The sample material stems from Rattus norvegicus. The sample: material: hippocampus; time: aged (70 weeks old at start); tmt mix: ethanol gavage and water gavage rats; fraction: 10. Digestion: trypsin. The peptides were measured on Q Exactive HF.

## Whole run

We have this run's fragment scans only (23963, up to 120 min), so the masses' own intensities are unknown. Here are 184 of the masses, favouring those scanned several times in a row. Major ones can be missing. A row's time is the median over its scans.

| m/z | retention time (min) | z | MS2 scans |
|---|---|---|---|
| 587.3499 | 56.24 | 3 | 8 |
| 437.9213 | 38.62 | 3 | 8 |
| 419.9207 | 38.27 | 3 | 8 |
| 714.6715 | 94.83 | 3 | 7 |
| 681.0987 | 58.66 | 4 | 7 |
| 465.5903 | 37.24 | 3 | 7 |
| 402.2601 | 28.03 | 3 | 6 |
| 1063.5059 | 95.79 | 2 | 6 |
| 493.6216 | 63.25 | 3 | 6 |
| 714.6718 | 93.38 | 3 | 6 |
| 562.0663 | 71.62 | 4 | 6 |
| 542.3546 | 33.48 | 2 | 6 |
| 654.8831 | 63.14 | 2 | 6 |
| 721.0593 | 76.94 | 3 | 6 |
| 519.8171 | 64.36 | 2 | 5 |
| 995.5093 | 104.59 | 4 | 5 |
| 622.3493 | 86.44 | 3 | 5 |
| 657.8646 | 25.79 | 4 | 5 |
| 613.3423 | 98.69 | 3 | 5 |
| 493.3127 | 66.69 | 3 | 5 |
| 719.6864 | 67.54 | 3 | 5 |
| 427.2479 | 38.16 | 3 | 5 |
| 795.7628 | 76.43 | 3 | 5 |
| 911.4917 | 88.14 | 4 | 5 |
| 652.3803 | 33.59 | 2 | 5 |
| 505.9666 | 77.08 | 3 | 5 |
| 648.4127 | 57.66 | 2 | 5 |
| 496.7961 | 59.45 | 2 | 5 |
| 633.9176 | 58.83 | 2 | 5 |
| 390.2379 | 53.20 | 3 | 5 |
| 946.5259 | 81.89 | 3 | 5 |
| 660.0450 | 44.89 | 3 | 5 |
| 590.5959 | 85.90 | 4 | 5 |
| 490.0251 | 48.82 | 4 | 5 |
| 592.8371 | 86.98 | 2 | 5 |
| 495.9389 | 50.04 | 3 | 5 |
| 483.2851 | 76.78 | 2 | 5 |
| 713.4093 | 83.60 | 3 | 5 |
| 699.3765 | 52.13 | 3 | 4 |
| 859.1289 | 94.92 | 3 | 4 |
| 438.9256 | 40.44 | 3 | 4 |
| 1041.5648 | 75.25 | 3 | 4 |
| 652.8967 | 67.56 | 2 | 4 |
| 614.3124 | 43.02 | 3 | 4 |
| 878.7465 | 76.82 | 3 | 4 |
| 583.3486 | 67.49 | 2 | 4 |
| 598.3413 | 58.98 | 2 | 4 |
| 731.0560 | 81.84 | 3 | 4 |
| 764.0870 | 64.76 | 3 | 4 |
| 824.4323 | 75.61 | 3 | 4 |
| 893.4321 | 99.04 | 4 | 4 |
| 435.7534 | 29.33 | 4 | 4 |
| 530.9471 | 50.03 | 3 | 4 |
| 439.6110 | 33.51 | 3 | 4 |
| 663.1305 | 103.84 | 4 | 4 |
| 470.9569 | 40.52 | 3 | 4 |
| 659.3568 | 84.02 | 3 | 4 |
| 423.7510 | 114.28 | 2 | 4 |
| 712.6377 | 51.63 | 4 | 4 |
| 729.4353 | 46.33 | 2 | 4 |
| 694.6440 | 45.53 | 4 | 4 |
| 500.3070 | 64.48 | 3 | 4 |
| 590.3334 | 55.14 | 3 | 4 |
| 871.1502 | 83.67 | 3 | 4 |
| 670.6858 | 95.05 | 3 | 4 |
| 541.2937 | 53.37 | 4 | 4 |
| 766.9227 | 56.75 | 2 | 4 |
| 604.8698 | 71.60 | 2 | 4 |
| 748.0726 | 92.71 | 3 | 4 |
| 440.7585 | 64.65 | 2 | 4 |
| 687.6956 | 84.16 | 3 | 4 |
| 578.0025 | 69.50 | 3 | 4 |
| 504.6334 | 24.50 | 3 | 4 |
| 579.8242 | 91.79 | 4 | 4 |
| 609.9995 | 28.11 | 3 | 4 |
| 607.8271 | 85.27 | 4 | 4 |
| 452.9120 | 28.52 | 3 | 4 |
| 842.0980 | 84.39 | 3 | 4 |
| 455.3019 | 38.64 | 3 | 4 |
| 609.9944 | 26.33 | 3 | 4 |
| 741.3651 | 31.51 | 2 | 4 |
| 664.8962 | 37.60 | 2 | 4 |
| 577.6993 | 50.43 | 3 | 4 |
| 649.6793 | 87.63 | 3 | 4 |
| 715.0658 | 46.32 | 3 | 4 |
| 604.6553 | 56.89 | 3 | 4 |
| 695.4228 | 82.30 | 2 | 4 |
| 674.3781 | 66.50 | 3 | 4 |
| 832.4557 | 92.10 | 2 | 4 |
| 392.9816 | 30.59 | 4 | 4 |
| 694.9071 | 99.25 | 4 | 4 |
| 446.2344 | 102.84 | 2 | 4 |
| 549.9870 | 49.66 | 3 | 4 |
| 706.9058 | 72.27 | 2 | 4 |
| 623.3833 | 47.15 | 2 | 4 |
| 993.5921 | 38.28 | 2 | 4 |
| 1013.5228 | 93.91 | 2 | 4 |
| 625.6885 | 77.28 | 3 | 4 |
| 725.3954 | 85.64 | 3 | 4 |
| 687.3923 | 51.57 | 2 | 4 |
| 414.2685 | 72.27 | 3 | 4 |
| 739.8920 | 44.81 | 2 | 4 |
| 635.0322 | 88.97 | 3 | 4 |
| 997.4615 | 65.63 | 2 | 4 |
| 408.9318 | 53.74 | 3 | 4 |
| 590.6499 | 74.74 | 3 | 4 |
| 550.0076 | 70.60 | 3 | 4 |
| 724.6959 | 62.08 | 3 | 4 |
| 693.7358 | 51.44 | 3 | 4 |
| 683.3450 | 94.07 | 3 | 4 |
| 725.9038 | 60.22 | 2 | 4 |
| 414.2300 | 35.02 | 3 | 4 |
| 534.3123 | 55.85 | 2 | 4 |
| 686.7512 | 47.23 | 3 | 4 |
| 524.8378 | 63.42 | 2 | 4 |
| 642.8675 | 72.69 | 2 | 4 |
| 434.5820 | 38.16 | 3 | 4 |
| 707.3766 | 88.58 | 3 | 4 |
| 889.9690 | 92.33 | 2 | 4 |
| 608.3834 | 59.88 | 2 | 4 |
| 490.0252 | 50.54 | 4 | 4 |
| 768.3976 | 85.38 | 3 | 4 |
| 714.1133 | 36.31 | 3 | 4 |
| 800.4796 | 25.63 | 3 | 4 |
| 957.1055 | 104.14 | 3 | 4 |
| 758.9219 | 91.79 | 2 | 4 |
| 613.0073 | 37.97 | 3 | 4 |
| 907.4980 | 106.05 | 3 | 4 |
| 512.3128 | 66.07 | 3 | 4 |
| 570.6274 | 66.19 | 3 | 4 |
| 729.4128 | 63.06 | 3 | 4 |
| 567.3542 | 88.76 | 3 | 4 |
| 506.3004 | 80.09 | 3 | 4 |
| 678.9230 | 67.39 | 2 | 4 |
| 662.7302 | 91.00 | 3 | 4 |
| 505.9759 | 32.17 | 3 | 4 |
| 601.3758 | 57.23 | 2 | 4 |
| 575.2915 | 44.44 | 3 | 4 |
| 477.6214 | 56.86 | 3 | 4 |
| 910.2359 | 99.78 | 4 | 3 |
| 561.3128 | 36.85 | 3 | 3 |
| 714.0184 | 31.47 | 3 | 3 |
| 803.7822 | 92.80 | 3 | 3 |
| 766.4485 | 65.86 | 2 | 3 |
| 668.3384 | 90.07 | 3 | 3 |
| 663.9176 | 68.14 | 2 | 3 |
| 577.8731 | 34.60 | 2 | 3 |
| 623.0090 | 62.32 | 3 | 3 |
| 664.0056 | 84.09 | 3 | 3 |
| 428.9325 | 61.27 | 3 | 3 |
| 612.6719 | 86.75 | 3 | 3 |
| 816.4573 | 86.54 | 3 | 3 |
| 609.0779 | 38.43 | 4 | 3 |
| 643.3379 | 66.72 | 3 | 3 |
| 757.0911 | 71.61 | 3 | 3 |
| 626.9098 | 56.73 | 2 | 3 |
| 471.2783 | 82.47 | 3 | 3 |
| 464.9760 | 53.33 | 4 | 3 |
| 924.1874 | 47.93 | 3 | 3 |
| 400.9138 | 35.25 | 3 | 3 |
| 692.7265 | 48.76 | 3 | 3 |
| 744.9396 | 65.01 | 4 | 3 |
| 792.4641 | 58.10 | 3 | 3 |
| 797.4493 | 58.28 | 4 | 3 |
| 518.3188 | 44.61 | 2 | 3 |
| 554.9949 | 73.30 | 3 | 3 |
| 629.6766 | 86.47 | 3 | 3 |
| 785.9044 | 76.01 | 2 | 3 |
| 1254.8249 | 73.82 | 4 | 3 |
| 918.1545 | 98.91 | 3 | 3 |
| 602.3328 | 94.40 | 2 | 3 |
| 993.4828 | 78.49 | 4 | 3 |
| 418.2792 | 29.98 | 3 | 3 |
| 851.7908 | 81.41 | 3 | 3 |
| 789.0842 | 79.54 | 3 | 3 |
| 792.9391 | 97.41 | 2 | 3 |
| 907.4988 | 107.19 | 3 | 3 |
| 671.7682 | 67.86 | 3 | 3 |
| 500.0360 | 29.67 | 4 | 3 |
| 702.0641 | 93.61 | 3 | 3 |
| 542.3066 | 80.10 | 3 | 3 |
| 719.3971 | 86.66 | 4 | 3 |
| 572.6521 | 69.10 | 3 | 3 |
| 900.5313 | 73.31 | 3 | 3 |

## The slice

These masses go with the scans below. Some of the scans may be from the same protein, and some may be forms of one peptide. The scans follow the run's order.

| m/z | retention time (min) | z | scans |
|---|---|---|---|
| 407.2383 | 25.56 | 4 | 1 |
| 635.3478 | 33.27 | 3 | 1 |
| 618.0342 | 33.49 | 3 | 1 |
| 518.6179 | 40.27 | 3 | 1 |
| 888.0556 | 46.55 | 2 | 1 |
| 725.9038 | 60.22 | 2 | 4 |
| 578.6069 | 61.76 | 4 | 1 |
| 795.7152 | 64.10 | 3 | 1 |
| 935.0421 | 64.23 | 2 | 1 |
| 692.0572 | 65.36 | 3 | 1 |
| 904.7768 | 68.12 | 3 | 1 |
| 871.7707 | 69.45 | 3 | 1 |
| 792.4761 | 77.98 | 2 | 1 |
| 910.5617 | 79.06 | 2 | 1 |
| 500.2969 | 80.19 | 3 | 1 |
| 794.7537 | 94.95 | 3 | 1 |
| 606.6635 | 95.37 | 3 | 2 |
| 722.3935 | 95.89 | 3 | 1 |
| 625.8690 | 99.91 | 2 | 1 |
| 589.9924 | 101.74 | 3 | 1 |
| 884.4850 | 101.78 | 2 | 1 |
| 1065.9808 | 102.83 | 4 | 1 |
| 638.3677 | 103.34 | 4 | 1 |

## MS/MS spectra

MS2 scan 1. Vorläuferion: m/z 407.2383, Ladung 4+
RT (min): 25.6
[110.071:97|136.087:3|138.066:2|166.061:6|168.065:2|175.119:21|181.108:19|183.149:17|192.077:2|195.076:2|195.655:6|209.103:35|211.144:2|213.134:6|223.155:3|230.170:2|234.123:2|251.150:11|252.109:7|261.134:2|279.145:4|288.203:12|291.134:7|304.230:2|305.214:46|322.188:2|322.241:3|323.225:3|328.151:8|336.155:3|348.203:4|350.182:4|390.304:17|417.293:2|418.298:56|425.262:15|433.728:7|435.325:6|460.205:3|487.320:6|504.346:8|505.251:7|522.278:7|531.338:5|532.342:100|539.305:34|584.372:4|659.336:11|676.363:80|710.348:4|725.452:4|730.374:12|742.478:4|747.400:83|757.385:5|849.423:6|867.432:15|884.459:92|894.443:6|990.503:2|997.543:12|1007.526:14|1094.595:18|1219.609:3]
Putative peptide: [TMTpro]-LNPIHAHNHLR
Est. probability: 0.99
Lower-ranked matches: n/a
Peak annotations: y1 175.12; y2 288.20; y3 425.26; y3(2+) 213.13; y4 539.31; y5 676.36; y6 747.40; y7 884.46; y8 997.54; y9 1094.60; b1 418.30; b2 532.34; b4 742.48; y4-NH3 522.28; y5-NH3 659.34; y6-NH3 730.37; y7-NH3 867.43; b4-NH3 725.45; a1 390.30; a2 504.35; int(HA-CO) 181.11; int(PI-CO) 183.15; int(HA) 209.10; int(PI) 211.14; int(IH-CO) 223.16; int(IH) 251.15; int(HN) 252.11; int(IHA) 322.19; int(PIH) 348.20; int(HAHN) 460.21; H immonium 110.07; cleaved tag 305.21

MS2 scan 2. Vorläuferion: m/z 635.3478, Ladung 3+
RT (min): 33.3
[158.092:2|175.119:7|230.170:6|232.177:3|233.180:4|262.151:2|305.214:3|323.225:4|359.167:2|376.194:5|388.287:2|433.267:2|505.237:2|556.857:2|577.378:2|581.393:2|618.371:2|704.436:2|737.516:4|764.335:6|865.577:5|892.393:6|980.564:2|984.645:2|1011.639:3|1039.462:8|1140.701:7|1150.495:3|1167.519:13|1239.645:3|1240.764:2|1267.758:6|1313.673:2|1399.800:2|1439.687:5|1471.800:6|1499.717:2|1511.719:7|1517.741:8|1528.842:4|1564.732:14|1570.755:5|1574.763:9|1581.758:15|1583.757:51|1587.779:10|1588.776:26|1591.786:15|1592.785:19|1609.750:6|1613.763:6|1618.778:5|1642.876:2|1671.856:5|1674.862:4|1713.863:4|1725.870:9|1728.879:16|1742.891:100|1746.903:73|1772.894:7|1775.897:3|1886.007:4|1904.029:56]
Putative peptide: [TMTpro]-K[TMTpro]QFQQMENSR
Est. probability: 0.90
Lower-ranked matches: n/a
Peak annotations: y1 175.12; y2 262.15; y3 376.19; y4 505.24; y6 764.34; y7 892.39; y8 1039.46; y9 1167.52; b1 737.52; b2 865.58; b4 1140.70; b6 1399.80; b7 1528.84; b8 1642.88; y1-NH3 158.09; y3-NH3 359.17; y9-NH3 1150.50; a3 984.65; parent 1904.03; cleaved tag 305.21

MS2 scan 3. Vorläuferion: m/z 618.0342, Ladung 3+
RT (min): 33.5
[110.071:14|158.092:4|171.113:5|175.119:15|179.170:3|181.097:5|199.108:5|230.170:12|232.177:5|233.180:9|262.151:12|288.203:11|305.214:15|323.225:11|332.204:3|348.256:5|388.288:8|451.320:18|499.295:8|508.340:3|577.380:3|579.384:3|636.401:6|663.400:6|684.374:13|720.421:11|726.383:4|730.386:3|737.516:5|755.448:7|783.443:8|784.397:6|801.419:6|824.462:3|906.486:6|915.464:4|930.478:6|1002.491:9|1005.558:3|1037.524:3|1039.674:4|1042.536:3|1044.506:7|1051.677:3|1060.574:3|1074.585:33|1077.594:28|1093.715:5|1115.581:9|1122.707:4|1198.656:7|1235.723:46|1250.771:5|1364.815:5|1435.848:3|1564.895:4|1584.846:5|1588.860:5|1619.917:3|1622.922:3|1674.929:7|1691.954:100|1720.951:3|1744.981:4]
Putative peptide: [TMTpro]-K[TMTpro]ISNAQNAELR
Est. probability: 0.99
Lower-ranked matches: n/a
Peak annotations: y1 175.12; y2 288.20; y6 730.39; y7 801.42; y8 915.46; y9 1002.49; y10 1115.58; b1 737.52; b4 1051.68; b5 1122.71; b6 1250.77; b7 1364.82; b8 1435.85; b9 1564.90; y1-NH3 158.09; y7-NH3 784.40; cleaved tag 305.21

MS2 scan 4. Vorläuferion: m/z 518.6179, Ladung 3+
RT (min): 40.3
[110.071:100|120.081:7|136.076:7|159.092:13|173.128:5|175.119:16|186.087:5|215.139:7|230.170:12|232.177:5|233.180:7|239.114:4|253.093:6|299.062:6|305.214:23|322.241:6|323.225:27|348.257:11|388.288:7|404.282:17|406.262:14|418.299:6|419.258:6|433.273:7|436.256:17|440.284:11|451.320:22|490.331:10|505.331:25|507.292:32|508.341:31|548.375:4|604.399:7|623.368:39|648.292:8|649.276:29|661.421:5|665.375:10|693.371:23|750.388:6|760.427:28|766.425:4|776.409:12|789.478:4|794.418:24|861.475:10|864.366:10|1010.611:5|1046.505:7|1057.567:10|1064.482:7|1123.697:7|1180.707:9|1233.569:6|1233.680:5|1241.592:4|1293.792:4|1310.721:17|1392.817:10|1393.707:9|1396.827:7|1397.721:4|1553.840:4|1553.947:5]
Putative peptide: [TMTpro]-MAWTHDGK[TMTpro]
Est. probability: 0.99
Lower-ranked matches: n/a
Peak annotations: y1 451.32; y2 508.34; y3 623.37; y4 760.43; y5 861.48; b1 436.26; b2 507.29; b3 693.37; b4 794.42; b6 1046.51; y2-H2O 490.33; b4-H2O 776.41; a3 665.38; a4 766.43; parent 1553.84; int(TH) 239.11; int(HD) 253.09; H immonium 110.07; W immonium 159.09; cleaved tag 305.21

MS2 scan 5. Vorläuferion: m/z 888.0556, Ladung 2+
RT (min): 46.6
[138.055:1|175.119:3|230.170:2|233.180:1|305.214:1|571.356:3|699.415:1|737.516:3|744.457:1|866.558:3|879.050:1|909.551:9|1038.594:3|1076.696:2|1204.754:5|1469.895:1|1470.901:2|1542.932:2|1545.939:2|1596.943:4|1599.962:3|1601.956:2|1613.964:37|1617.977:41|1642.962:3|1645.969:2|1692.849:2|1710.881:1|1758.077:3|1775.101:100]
Putative peptide: [TMTpro]-K[TMTpro]EPIQPSVLR
Est. probability: 0.99
Lower-ranked matches: n/a
Peak annotations: y1 175.12; y5 571.36; y6 699.42; y8 909.55; y9 1038.59; b1 737.52; b2 866.56; b4 1076.70; b5 1204.75; b8(2+) 744.46; b8-H2O 1469.90; parent-H2O(2+) 879.05; parent 1775.10; cleaved tag 305.21; b8-H2O iso1 1470.90

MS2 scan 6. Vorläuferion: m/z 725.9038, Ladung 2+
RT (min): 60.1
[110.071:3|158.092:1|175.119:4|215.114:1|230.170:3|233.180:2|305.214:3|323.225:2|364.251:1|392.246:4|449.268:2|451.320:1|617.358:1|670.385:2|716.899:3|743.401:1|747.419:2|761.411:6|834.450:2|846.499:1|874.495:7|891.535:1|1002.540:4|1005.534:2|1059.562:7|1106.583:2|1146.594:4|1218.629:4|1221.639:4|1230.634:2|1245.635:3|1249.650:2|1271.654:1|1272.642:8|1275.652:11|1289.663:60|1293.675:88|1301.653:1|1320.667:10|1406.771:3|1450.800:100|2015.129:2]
Putative peptide: [TMTpro]-SGPASGLMTLGR
Est. probability: 0.90
Lower-ranked matches: n/a
Peak annotations: y1 175.12; y7 747.42; y8 834.45; y10 1002.54; y11 1059.56; b1 392.25; b2 449.27; b4 617.36; b6 761.41; b7 874.50; b8 1005.53; b9 1106.58; y1-NH3 158.09; y2-NH3 215.11; b6-H2O 743.40; a1 364.25; a7 846.50; parent-H2O(2+) 716.90; parent 1450.80; cleaved tag 305.21

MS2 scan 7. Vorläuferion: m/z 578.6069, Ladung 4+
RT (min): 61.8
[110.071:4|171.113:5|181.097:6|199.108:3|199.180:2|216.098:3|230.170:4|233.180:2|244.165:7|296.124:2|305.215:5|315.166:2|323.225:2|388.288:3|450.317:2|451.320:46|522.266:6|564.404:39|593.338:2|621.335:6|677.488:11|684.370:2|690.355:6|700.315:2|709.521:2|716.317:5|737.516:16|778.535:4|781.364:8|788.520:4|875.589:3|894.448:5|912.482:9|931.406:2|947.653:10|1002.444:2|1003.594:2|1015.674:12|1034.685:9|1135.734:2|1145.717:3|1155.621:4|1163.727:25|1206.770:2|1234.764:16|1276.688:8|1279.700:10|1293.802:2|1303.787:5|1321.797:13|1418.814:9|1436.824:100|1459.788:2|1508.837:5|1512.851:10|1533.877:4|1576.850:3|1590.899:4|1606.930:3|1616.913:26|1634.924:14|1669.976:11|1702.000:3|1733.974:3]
Putative peptide: [TMTpro]-K[TMTpro]PLSEASDPTLLK[TMTpro]
Est. probability: 0.99
Lower-ranked matches: n/a
Peak annotations: y1 451.32; y2 564.40; y3 677.49; y4 778.54; y5 875.59; b1 737.52; b3 947.65; b4 1034.69; b5 1163.73; b6 1234.76; b7 1321.80; b8 1436.82; b9 1533.88; b10 1634.92; b5-H2O 1145.72; b7-H2O 1303.79; b8-H2O 1418.81; b10-H2O 1616.91; a1 709.52; a5 1135.73; a6 1206.77; a7 1293.80; a10 1606.93; int(PT-CO) 171.11; int(PT-H2O) 181.10; int(PT) 199.11; cleaved tag 305.22

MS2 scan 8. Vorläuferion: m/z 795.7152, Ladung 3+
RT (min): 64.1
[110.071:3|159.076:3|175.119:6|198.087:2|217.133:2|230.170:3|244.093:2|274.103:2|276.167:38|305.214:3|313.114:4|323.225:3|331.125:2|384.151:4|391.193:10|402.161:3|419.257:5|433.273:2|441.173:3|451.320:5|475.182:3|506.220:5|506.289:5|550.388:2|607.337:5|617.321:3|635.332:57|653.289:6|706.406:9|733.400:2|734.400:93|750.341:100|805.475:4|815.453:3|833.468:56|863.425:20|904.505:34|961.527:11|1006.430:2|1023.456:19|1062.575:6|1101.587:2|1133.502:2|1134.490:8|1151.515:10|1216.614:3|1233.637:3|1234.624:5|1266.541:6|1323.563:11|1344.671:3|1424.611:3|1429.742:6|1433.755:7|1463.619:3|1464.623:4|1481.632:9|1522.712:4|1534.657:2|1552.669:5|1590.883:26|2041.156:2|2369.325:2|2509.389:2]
Putative peptide: [TMTpro]-NSEVVAGTGDQC[Carbamidomethyl]LPFDDTR
Est. probability: 0.99
Lower-ranked matches: n/a
Peak annotations: y1 175.12; y2 276.17; y3 391.19; y4 506.22; y5 653.29; y6 750.34; y7 863.43; y8 1023.46; y9 1151.52; y10 1266.54; y11 1323.56; y12 1424.61; y13 1481.63; y14 1552.67; b1 419.26; b2 506.29; b3 635.33; b4 734.40; b5 833.47; b6 904.51; b7 961.53; b8 1062.58; b10 1234.62; b12 1522.71; y8-NH3 1006.43; y9-H2O 1133.50; y9-NH3 1134.49; y13-H2O 1463.62; y14-H2O 1534.66; b3-H2O 617.32; b5-H2O 815.45; b9-H2O 1101.59; b10-H2O 1216.61; b11-H2O 1344.67; a3 607.34; a4 706.41; a5 805.48; int(GT) 159.08; int(DQ) 244.09; int(TGD) 274.10; int(GTGD) 331.13; int(TGDQ) 402.16; int(PFDD) 475.18; cleaved tag 305.21; y13-H2O iso1 1464.62

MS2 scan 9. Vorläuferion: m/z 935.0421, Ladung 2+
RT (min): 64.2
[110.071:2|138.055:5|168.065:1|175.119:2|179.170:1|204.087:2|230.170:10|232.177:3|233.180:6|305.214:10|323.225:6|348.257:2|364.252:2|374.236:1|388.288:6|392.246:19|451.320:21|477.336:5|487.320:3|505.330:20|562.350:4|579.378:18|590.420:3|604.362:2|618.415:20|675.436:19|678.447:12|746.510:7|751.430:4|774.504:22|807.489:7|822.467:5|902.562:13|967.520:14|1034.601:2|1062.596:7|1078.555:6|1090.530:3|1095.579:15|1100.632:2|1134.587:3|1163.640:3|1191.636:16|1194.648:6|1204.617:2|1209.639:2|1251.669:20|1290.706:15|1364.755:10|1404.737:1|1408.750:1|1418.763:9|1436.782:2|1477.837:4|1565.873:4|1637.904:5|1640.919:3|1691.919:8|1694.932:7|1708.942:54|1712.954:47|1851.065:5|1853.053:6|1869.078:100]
Putative peptide: [TMTpro]-SILGVQC[Carbamidomethyl]EVQK[TMTpro]
Est. probability: 0.99
Lower-ranked matches: n/a
Peak annotations: y1 451.32; y2 579.38; y3 678.45; y4 807.49; y5 967.52; y6 1095.58; y7 1194.65; y8 1251.67; y9 1364.76; y10 1477.84; b1 392.25; b2 505.33; b3 618.42; b4 675.44; b5 774.50; b6 902.56; b7 1062.60; b8 1191.64; b9 1290.71; b10 1418.76; y2-NH3 562.35; y6-NH3 1078.56; b2-H2O 487.32; a1 364.25; a2 477.34; a3 590.42; a5 746.51; a7 1034.60; a8 1163.64; parent 1869.08; cleaved tag 305.21

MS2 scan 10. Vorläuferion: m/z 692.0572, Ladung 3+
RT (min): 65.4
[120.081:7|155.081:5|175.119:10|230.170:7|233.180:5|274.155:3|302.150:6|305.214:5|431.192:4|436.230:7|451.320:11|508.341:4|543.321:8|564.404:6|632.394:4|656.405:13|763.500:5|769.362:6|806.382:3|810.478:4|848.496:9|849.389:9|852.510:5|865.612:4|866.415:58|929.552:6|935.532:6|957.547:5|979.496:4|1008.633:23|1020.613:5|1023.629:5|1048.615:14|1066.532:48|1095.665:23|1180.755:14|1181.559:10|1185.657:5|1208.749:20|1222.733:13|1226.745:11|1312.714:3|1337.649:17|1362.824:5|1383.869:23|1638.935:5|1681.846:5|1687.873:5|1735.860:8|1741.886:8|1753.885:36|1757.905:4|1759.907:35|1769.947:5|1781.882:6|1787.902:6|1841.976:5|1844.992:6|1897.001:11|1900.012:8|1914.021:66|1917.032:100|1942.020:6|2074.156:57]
Putative peptide: [TMTpro]-K[TMTpro]GVDSIPGFEFNR
Est. probability: 0.99
Lower-ranked matches: n/a
Peak annotations: y1 175.12; y3 436.23; y6 769.36; y7 866.42; y8 979.50; y9 1066.53; y10 1181.56; y12 1337.65; b4 1008.63; b5 1095.67; b6 1208.75; b8 1362.82; b10 1638.94; y7-NH3 849.39; a3 865.61; a6 1180.76; parent 2074.16; int(PGF) 302.15; int(PGFE) 431.19; F immonium 120.08; cleaved tag 305.21

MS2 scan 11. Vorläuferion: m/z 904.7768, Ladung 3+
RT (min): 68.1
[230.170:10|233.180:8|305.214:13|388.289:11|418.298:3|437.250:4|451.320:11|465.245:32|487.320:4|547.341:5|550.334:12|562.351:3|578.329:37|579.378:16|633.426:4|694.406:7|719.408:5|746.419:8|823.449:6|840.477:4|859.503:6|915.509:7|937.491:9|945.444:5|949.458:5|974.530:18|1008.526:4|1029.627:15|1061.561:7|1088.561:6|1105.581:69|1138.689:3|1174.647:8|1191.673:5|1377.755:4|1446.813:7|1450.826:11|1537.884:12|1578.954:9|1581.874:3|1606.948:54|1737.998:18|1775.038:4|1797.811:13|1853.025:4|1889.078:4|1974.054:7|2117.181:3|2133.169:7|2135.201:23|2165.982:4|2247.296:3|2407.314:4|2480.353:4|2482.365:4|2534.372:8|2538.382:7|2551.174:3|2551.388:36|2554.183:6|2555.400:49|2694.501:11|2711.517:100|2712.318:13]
Putative peptide: [TMTpro]-IEPGVDPDDTYNETPYEK[TMTpro] and a sodium ion in place of a proton (+21.982 Da), position not fixed by the fragments
Est. probability: 0.40
Lower-ranked matches: n/a
Peak annotations: y1 451.32; y4 840.48; y12 1797.81; y16 2165.98; b1 418.30; b2 547.34; b6 915.51; y2-H2O 562.35; y4-NH3 823.45; parent 2712.32; cleaved tag 305.21

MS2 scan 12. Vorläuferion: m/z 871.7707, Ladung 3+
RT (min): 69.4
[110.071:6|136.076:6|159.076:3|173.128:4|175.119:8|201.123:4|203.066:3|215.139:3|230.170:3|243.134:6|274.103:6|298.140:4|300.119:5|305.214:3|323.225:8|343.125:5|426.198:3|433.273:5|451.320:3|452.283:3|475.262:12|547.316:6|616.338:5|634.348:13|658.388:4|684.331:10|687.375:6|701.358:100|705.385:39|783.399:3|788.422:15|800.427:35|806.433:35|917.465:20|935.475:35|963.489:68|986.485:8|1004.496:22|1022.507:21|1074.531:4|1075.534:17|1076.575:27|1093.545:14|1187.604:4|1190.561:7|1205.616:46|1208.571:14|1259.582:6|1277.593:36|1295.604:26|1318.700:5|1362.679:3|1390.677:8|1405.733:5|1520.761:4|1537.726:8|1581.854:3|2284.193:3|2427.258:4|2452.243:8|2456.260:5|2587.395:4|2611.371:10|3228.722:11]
Putative peptide: [TMTpro]-QNSATESADSIEIYVPEAQTR
Est. probability: 0.99
Lower-ranked matches: n/a
Peak annotations: y1 175.12; y4 475.26; y6 701.36; y7 800.43; y8 963.49; y9 1076.58; y10 1205.62; y11 1318.70; y12 1405.73; y13 1520.76; b1 433.27; b2 547.32; b3 634.35; b4 705.39; b5 806.43; b6 935.48; b7 1022.51; b8 1093.55; b9 1208.57; b10 1295.60; b12 1537.73; y6-NH3 684.33; y7-NH3 783.40; y10-H2O 1187.60; b3-H2O 616.34; b4-H2O 687.38; b5-H2O 788.42; b6-H2O 917.47; b7-H2O 1004.50; b8-H2O 1075.53; b9-H2O 1190.56; b10-H2O 1277.59; b11-H2O 1390.68; int(SA) 159.08; int(SI-CO) 173.13; int(SI) 201.12; int(DS) 203.07; int(IE-CO) 215.14; int(IE) 243.13; int(SAD) 274.10; int(PEA) 298.14; int(PEAQ) 426.20; Y immonium 136.08; cleaved tag 305.21

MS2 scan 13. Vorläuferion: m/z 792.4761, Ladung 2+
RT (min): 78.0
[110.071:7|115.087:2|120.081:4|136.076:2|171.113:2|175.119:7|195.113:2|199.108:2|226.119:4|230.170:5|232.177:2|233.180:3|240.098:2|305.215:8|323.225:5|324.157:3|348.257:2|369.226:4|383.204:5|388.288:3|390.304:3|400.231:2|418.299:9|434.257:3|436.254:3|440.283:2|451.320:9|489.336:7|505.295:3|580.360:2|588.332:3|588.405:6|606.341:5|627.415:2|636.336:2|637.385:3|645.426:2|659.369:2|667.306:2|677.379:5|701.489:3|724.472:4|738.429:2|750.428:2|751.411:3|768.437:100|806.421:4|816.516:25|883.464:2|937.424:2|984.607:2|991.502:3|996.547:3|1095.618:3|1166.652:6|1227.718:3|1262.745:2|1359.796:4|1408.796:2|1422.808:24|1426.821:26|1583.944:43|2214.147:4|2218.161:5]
Putative peptide: [TMTpro]-LAVLDPALSPQR
Est. probability: 0.99
Lower-ranked matches: n/a
Peak annotations: y1 175.12; y3 400.23; y7 768.44; y8 883.46; y9 996.55; y10 1095.62; y11 1166.65; b1 418.30; b2 489.34; b3 588.41; b4 701.49; b5 816.52; b7 984.61; y3-NH3 383.20; y7-H2O 750.43; y7-NH3 751.41; a1 390.30; parent 1583.94; int(AV) 171.11; int(PQ) 226.12; cleaved tag 305.22

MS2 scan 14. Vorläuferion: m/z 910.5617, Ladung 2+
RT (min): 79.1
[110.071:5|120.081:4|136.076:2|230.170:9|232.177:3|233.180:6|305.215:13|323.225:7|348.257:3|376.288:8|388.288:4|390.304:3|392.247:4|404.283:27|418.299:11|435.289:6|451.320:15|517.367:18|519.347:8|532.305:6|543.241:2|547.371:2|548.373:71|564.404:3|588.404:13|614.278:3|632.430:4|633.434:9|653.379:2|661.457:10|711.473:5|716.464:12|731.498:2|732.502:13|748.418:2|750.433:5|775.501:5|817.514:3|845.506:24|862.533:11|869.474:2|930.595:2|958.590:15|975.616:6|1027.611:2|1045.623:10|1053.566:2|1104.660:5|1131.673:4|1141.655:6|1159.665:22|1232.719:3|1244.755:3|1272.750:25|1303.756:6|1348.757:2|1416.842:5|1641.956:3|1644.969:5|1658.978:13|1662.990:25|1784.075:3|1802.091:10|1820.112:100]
Putative peptide: [TMTpro]-VIAQELSNLPK[TMTpro]
Est. probability: 0.99
Lower-ranked matches: n/a
Peak annotations: y1 451.32; y2 548.37; y3 661.46; y4 775.50; y5 862.53; y6 975.62; y7 1104.66; y8 1232.72; y9 1303.76; y10 1416.84; b1 404.28; b2 517.37; b3 588.40; b4 716.46; b5 845.51; b6 958.59; b7 1045.62; b8 1159.67; b9 1272.75; b7-H2O 1027.61; b8-H2O 1141.66; a1 376.29; a5 817.51; a6 930.60; a8 1131.67; a9 1244.76; parent 1820.11; cleaved tag 305.22

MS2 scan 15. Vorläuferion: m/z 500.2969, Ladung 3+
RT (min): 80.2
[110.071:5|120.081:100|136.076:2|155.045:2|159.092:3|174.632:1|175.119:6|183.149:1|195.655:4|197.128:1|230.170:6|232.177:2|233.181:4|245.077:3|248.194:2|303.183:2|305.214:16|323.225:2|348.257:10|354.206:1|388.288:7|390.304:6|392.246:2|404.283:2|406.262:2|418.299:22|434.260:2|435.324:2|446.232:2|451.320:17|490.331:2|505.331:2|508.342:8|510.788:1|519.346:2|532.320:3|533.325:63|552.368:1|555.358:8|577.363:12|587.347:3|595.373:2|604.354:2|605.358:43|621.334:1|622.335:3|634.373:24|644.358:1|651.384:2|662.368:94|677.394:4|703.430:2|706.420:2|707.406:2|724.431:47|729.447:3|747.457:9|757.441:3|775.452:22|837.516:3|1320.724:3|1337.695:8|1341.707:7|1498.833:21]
Putative peptide: [TMTpro]-IDELFS[Dehydrated]GK[TMTpro]
Est. probability: 0.85
Lower-ranked matches: n/a
Peak annotations: y1 451.32; y2 508.34; y3 577.36; y4 724.43; y5 837.52; b1 418.30; b2 533.33; b3 662.37; b4 775.45; y2-H2O 490.33; y4-H2O 706.42; y4-NH3 707.41; y4-NH3(2+) 354.21; b3-H2O 644.36; b4-H2O 757.44; a1 390.30; a2 505.33; a3 634.37; a4 747.46; int(DE) 245.08; F immonium 120.08; cleaved tag 305.21

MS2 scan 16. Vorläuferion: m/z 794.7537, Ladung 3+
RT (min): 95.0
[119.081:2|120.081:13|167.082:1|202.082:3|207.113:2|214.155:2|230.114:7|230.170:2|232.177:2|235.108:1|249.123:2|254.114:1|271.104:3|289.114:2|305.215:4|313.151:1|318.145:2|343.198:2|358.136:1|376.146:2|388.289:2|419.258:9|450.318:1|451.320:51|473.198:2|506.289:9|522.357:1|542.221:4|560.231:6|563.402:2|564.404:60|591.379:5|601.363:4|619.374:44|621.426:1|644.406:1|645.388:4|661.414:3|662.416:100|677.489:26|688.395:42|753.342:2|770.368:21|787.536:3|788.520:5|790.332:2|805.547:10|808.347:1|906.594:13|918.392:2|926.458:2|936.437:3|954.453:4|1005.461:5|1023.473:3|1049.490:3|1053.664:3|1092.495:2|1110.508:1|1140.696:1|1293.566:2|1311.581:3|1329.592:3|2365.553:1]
Putative peptide: [TMTpro]-NSLC[Trioxidation]PSSSNSFTQLLK[TMTpro]
Est. probability: 0.90
Lower-ranked matches: n/a
Peak annotations: y1 451.32; y2 564.40; y3 677.49; y4 805.55; y5 906.59; y6 1053.66; y7 1140.70; b1 419.26; b2 506.29; b3 619.37; b4 770.37; b6 954.45; b10 1329.59; y4-H2O 787.54; y4-NH3 788.52; b3-H2O 601.36; b4-NH3 753.34; b6-H2O 936.44; b7-H2O 1023.47; b8-H2O 1110.51; b10-H2O 1311.58; a3 591.38; a6 926.46; int(SN) 202.08; int(SF-CO) 207.11; int(TQ) 230.11; int(SF) 235.11; int(FT) 249.12; int(SSN-H2O) 271.10; int(SSN) 289.11; int(TQL) 343.20; int(SSSN) 376.15; int(PSSSN) 473.20; int(PSSSNS) 560.23; F immonium 120.08; cleaved tag 305.22

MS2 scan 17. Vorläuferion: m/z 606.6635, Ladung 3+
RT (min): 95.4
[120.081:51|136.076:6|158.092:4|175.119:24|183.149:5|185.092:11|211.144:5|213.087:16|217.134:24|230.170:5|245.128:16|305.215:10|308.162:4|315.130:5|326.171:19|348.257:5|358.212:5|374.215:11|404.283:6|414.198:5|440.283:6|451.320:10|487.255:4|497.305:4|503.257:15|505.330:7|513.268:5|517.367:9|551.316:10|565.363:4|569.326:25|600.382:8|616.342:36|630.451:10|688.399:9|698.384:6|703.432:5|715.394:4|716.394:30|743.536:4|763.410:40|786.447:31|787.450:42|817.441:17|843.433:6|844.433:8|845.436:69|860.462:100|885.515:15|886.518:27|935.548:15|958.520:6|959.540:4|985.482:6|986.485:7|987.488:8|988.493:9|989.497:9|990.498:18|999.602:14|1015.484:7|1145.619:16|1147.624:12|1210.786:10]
Putative peptide: [TMTpro]-YTFEIPFLEAQR
Est. probability: 0.99
Lower-ranked matches: n/a
Peak annotations: y1 175.12; y3 374.22; y4 503.26; y5 616.34; y6 763.41; y7 860.46; b2 569.33; b3 716.39; b4 845.44; b5 958.52; y1-NH3 158.09; y7-NH3 843.43; b2-H2O 551.32; b3-H2O 698.38; a1 440.28; a3 688.40; a4 817.44; int(IP-CO) 183.15; int(IP) 211.14; int(PF-CO) 217.13; int(PF) 245.13; int(IPF) 358.21; int(FEIP) 487.26; F immonium 120.08; Y immonium 136.08; cleaved tag 305.22

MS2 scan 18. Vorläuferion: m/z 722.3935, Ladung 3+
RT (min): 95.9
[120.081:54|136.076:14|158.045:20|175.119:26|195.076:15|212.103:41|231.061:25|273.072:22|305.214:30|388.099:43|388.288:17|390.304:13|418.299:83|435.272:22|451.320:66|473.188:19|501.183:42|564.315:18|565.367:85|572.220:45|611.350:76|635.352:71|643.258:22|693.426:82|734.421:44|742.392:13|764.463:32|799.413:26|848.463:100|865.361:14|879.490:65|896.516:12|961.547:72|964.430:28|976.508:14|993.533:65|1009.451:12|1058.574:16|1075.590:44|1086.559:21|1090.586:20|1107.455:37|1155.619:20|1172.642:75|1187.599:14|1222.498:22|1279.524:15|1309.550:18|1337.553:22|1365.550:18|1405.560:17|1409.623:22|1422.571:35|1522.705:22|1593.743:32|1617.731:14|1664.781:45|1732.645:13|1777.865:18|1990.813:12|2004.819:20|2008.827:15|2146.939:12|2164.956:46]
Putative peptide: [TMTpro]-LFQADNPNLNVAEFLR
Est. probability: 0.99
Lower-ranked matches: n/a
Peak annotations: y1 175.12; y3 435.27; y4 564.32; y5 635.35; y6 734.42; y7 848.46; y8 961.55; y9 1075.59; y10 1172.64; b1 418.30; b2 565.37; b3 693.43; b4 764.46; b5 879.49; b6 993.53; b7 1090.59; y10-NH3 1155.62; b6-NH3 976.51; b8-NH3 1187.60; a1 390.30; int(NP) 212.10; F immonium 120.08; cleaved tag 305.21

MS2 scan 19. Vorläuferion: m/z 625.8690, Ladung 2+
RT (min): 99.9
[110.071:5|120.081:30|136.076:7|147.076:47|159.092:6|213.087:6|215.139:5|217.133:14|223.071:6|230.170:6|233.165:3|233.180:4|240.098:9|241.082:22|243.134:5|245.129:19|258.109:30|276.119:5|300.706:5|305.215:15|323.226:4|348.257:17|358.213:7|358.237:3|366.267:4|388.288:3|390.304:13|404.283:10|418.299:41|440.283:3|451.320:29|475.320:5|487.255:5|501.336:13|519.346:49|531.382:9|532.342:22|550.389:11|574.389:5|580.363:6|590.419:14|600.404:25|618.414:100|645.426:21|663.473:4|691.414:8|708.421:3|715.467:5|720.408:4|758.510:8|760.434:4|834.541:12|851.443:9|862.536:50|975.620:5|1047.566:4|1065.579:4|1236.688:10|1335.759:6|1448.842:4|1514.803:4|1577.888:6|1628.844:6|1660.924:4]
Putative peptide: [TMTpro]-ITVPFLEQ
Est. probability: 0.99
Lower-ranked matches: n/a
Peak annotations: y1 147.08; y2 276.12; b1 418.30; b2 519.35; b3 618.41; b4 715.47; b5 862.54; b6 975.62; y2-H2O 258.11; b2-H2O 501.34; b3-H2O 600.40; a1 390.30; a3 590.42; a5 834.54; int(LE-CO) 215.14; int(PF-CO) 217.13; int(LE) 243.13; int(PF) 245.13; int(PFL) 358.21; int(PFLE) 487.26; F immonium 120.08; cleaved tag 305.22

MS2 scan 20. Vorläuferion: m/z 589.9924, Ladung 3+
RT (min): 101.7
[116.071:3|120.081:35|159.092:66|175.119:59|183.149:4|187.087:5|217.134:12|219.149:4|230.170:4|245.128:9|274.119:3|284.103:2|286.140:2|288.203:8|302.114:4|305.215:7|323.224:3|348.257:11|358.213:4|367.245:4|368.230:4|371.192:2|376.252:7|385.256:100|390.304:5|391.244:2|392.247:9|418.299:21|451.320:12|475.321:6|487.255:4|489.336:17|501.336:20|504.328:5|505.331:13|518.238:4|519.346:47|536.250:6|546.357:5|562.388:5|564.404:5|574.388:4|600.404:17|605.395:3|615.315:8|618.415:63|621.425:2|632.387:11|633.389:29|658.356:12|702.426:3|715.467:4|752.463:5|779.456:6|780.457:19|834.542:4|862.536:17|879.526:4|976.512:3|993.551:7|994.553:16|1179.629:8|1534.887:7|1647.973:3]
Against scan 19, this peptide measures about 517.23 Da heavier. Shared peaks include scan 19's b1, b2, b3, b4 and b5.
Putative peptide: [TMTpro]-ITVPFLEQC[Trioxidation]PIR
Est. probability: 0.90
Lower-ranked matches: n/a
Peak annotations: y1 175.12; y2 288.20; y3 385.26; y4 536.25; b1 418.30; b2 519.35; b3 618.42; b4 715.47; b5 862.54; y3-H2O 367.25; y3-NH3 368.23; y4-H2O 518.24; b2-H2O 501.34; b3-H2O 600.40; a1 390.30; a5 834.54; int(PF-CO) 217.13; int(PF) 245.13; int(PFL) 358.21; int(LEQ) 371.19; int(PFLE) 487.26; int(PFLEQ) 615.32; F immonium 120.08; cleaved tag 305.22

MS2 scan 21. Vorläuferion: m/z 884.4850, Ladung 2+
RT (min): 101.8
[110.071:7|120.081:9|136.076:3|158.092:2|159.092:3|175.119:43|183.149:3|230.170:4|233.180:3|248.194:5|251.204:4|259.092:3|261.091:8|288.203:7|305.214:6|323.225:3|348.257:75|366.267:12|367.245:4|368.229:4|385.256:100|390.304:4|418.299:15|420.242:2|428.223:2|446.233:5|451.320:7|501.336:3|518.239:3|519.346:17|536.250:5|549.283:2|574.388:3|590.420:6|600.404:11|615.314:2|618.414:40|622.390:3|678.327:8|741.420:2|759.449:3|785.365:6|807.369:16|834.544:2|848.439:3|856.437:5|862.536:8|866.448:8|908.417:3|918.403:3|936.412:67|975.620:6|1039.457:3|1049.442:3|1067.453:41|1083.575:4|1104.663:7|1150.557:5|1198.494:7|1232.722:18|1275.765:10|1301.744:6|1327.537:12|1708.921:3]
The same neutral mass as scan 20, at another charge and at about the same time. Recurring here: scan 20's b1, b2, b3, b5, y1, y2, y3 and y4.
Putative peptide: [TMTpro]-ITVPFLEQC[Trioxidation]PIR
Est. probability: 0.90
Lower-ranked matches: n/a
Peak annotations: y1 175.12; y2 288.20; y3 385.26; y4 536.25; y9 1150.56; b1 418.30; b2 519.35; b3 618.41; b5 862.54; b6 975.62; b7 1104.66; b8 1232.72; y1-NH3 158.09; y3-H2O 367.25; y3-NH3 368.23; y4-H2O 518.24; b2-H2O 501.34; b3-H2O 600.40; a1 390.30; a3 590.42; a5 834.54; int(PFLEQ) 615.31; F immonium 120.08; cleaved tag 305.21

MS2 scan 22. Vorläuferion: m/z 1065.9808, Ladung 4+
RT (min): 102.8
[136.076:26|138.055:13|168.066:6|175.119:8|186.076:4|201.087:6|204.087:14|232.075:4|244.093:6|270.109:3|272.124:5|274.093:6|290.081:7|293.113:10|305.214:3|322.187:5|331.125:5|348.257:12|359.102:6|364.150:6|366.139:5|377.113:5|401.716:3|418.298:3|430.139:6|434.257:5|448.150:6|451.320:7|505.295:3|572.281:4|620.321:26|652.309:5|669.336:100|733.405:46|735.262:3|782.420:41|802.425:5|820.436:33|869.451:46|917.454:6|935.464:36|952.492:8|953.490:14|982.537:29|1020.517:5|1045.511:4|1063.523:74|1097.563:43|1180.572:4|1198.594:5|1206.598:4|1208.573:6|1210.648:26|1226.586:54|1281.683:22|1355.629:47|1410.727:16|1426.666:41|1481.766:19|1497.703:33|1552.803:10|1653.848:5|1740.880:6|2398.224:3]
Putative peptide: [TMTpro]-EADLSDQYEAAC[Carbamidomethyl]ESAC[Carbamidomethyl]SEAESTAAEALDLSLPSYFR
Est. probability: 0.99
Lower-ranked matches: n/a
Peak annotations: y1 175.12; y2 322.19; y4 572.28; y5 669.34; y6 782.42; y7 869.45; y8 982.54; y9 1097.56; y10 1210.65; y11 1281.68; y12 1410.73; y13 1481.77; y14 1552.80; y15 1653.85; y16 1740.88; b1 434.26; b2 505.30; b3 620.32; b4 733.41; b5 820.44; b6 935.46; b7 1063.52; b8 1226.59; b9 1355.63; b10 1426.67; b11 1497.70; y5-NH3 652.31; b5-H2O 802.43; b6-H2O 917.45; b7-H2O 1045.51; b8-H2O 1208.57; a8 1198.59; int(EA) 201.09; int(AC[Carbamidomethyl]) 232.08; int(DQ) 244.09; int(EAA) 272.12; int(C[Carbamidomethyl]E) 290.08; int(YE) 293.11; int(SDQ) 331.13; int(C[Carbamidomethyl]ES-H2O) 359.10; int(YEA) 364.15; int(C[Carbamidomethyl]ES) 377.11; int(AC[Carbamidomethyl]ES) 448.15; Y immonium 136.08; cleaved tag 305.21

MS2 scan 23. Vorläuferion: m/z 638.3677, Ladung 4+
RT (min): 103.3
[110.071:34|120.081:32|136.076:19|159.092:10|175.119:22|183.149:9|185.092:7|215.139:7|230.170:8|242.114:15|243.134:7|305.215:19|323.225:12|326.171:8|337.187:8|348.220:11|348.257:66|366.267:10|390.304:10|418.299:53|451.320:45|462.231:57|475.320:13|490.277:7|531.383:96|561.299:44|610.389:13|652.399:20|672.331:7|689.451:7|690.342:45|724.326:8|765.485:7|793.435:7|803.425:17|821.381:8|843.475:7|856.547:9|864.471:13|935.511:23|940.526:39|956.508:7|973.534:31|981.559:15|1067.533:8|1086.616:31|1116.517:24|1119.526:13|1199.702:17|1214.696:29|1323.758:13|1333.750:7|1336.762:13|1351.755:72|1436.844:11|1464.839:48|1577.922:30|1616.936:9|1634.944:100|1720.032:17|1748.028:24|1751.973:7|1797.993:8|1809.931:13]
Putative peptide: [TMTpro]-ILPLDGTAEHLLGLLEVGTER
Est. probability: 0.99
Lower-ranked matches: n/a
Peak annotations: y1 175.12; y4 462.23; y5 561.30; y6 690.34; y7 803.43; y9 973.53; y10 1086.62; y11 1199.70; y12 1336.76; y17 1809.93; b1 418.30; b2 531.38; b5 856.55; b9 1214.70; b10 1351.76; b11 1464.84; b12 1577.92; b13 1634.94; b14 1748.03; y6-H2O 672.33; y9-NH3 956.51; b10-H2O 1333.75; b13-H2O 1616.94; a1 390.30; a10 1323.76; a11 1436.84; a14 1720.03; int(LE-CO) 215.14; int(LE) 243.13; int(PLD) 326.17; H immonium 110.07; cleaved tag 305.22

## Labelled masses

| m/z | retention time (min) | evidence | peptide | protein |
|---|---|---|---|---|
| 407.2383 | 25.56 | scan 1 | [TMTpro]-LNPIHAHNHLR | Zswim8 |
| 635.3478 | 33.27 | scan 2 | [TMTpro]-K[TMTpro]QFQQMENSR | Pakap |
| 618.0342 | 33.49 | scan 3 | [TMTpro]-K[TMTpro]ISNAQNAELR | Rnpep |
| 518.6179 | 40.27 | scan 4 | [TMTpro]-MAWTHDGK[TMTpro] | Prep |
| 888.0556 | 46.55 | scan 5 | [TMTpro]-K[TMTpro]EPIQPSVLR | Syt17 |
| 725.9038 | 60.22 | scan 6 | [TMTpro]-SGPASGLMTLGR | Dlgap4 |
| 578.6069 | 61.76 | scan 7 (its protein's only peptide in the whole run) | [TMTpro]-K[TMTpro]PLSEASDPTLLK[TMTpro] | Gfm2 (rests on one peptide) |
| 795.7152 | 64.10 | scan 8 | [TMTpro]-NSEVVAGTGDQC[Carbamidomethyl]LPFDDTR | Tenm4 |
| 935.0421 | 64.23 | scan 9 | [TMTpro]-SILGVQC[Carbamidomethyl]EVQK[TMTpro] | Tenm4 |
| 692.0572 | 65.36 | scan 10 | [TMTpro]-K[TMTpro]GVDSIPGFEFNR | Rnpep |
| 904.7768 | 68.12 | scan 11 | [TMTpro]-IEPGVDPDDTYNETPYEK[TMTpro] with a sodium ion in place of a proton (+21.982 Da); the site is not settled (only a guess) | Rnpep, if the peptide is right |
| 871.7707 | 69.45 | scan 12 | [TMTpro]-QNSATESADSIEIYVPEAQTR | Dlgap4 |
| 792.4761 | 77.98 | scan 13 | [TMTpro]-LAVLDPALSPQR | Zswim8 |
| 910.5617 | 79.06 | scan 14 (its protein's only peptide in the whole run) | [TMTpro]-VIAQELSNLPK[TMTpro] | Ptprn2 (rests on one peptide) |
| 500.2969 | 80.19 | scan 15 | [TMTpro]-IDELFS[Dehydrated]GK[TMTpro] | Cd81 |
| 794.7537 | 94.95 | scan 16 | [TMTpro]-NSLC[Trioxidation]PSSSNSFTQLLK[TMTpro] | Cd81 |
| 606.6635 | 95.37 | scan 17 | [TMTpro]-YTFEIPFLEAQR | Syt17 |
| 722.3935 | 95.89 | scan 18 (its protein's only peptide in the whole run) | [TMTpro]-LFQADNPNLNVAEFLR | Zcchc18 (rests on one peptide) |
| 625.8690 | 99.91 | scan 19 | [TMTpro]-ITVPFLEQ | Prep |
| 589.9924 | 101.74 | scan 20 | [TMTpro]-ITVPFLEQC[Trioxidation]PIR | Prep |
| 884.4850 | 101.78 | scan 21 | [TMTpro]-ITVPFLEQC[Trioxidation]PIR | Prep |
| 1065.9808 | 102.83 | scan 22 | [TMTpro]-EADLSDQYEAAC[Carbamidomethyl]ESAC[Carbamidomethyl]SEAESTAAEALDLSLPSYFR | Dlgap4 |
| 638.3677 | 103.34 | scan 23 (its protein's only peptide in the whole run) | [TMTpro]-ILPLDGTAEHLLGLLEVGTER | Kndc1 (rests on one peptide) |

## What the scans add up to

- Scans 1 and 13: 2 peptides of Zinc finger, SWIM-type containing 8 (Zswim8, A0A8I6B124). These scans cover residues 429-440 and 1745-1755 of its 1839 residues.
- Scans 3 and 10: 2 peptides of Aminopeptidase B (Rnpep, O09175). These scans cover residues 469-481 and 562-572 of its 650 residues. Scan 11 may belong here too.
- Scans 4, 19, 20 and 21: 3 peptides of Prolyl endopeptidase (Prep, O70196). These scans cover residues 49-60 and 176-183 of its 710 residues.
- Scans 5 and 17: 2 peptides of Synaptotagmin-17 (Syt17, Q62807). These scans cover residues 136-145 and 260-271 of its 474 residues.
- Scans 6, 12 and 22: 3 peptides of Disks large-associated protein 4 (Dlgap4, P97839). These scans cover residues 220-231, 472-507 and 971-991 of its 992 residues.
- Scans 8 and 9: 2 peptides of Teneurin transmembrane protein 4 (Tenm4, A0ABK0LJN5). These scans cover residues 1412-1430 and 2613-2623 of its 2864 residues.
- Scans 15 and 16: 2 peptides of CD81 antigen (Cd81, Q62745). These scans cover residues 172-187 and 194-201 of its 236 residues.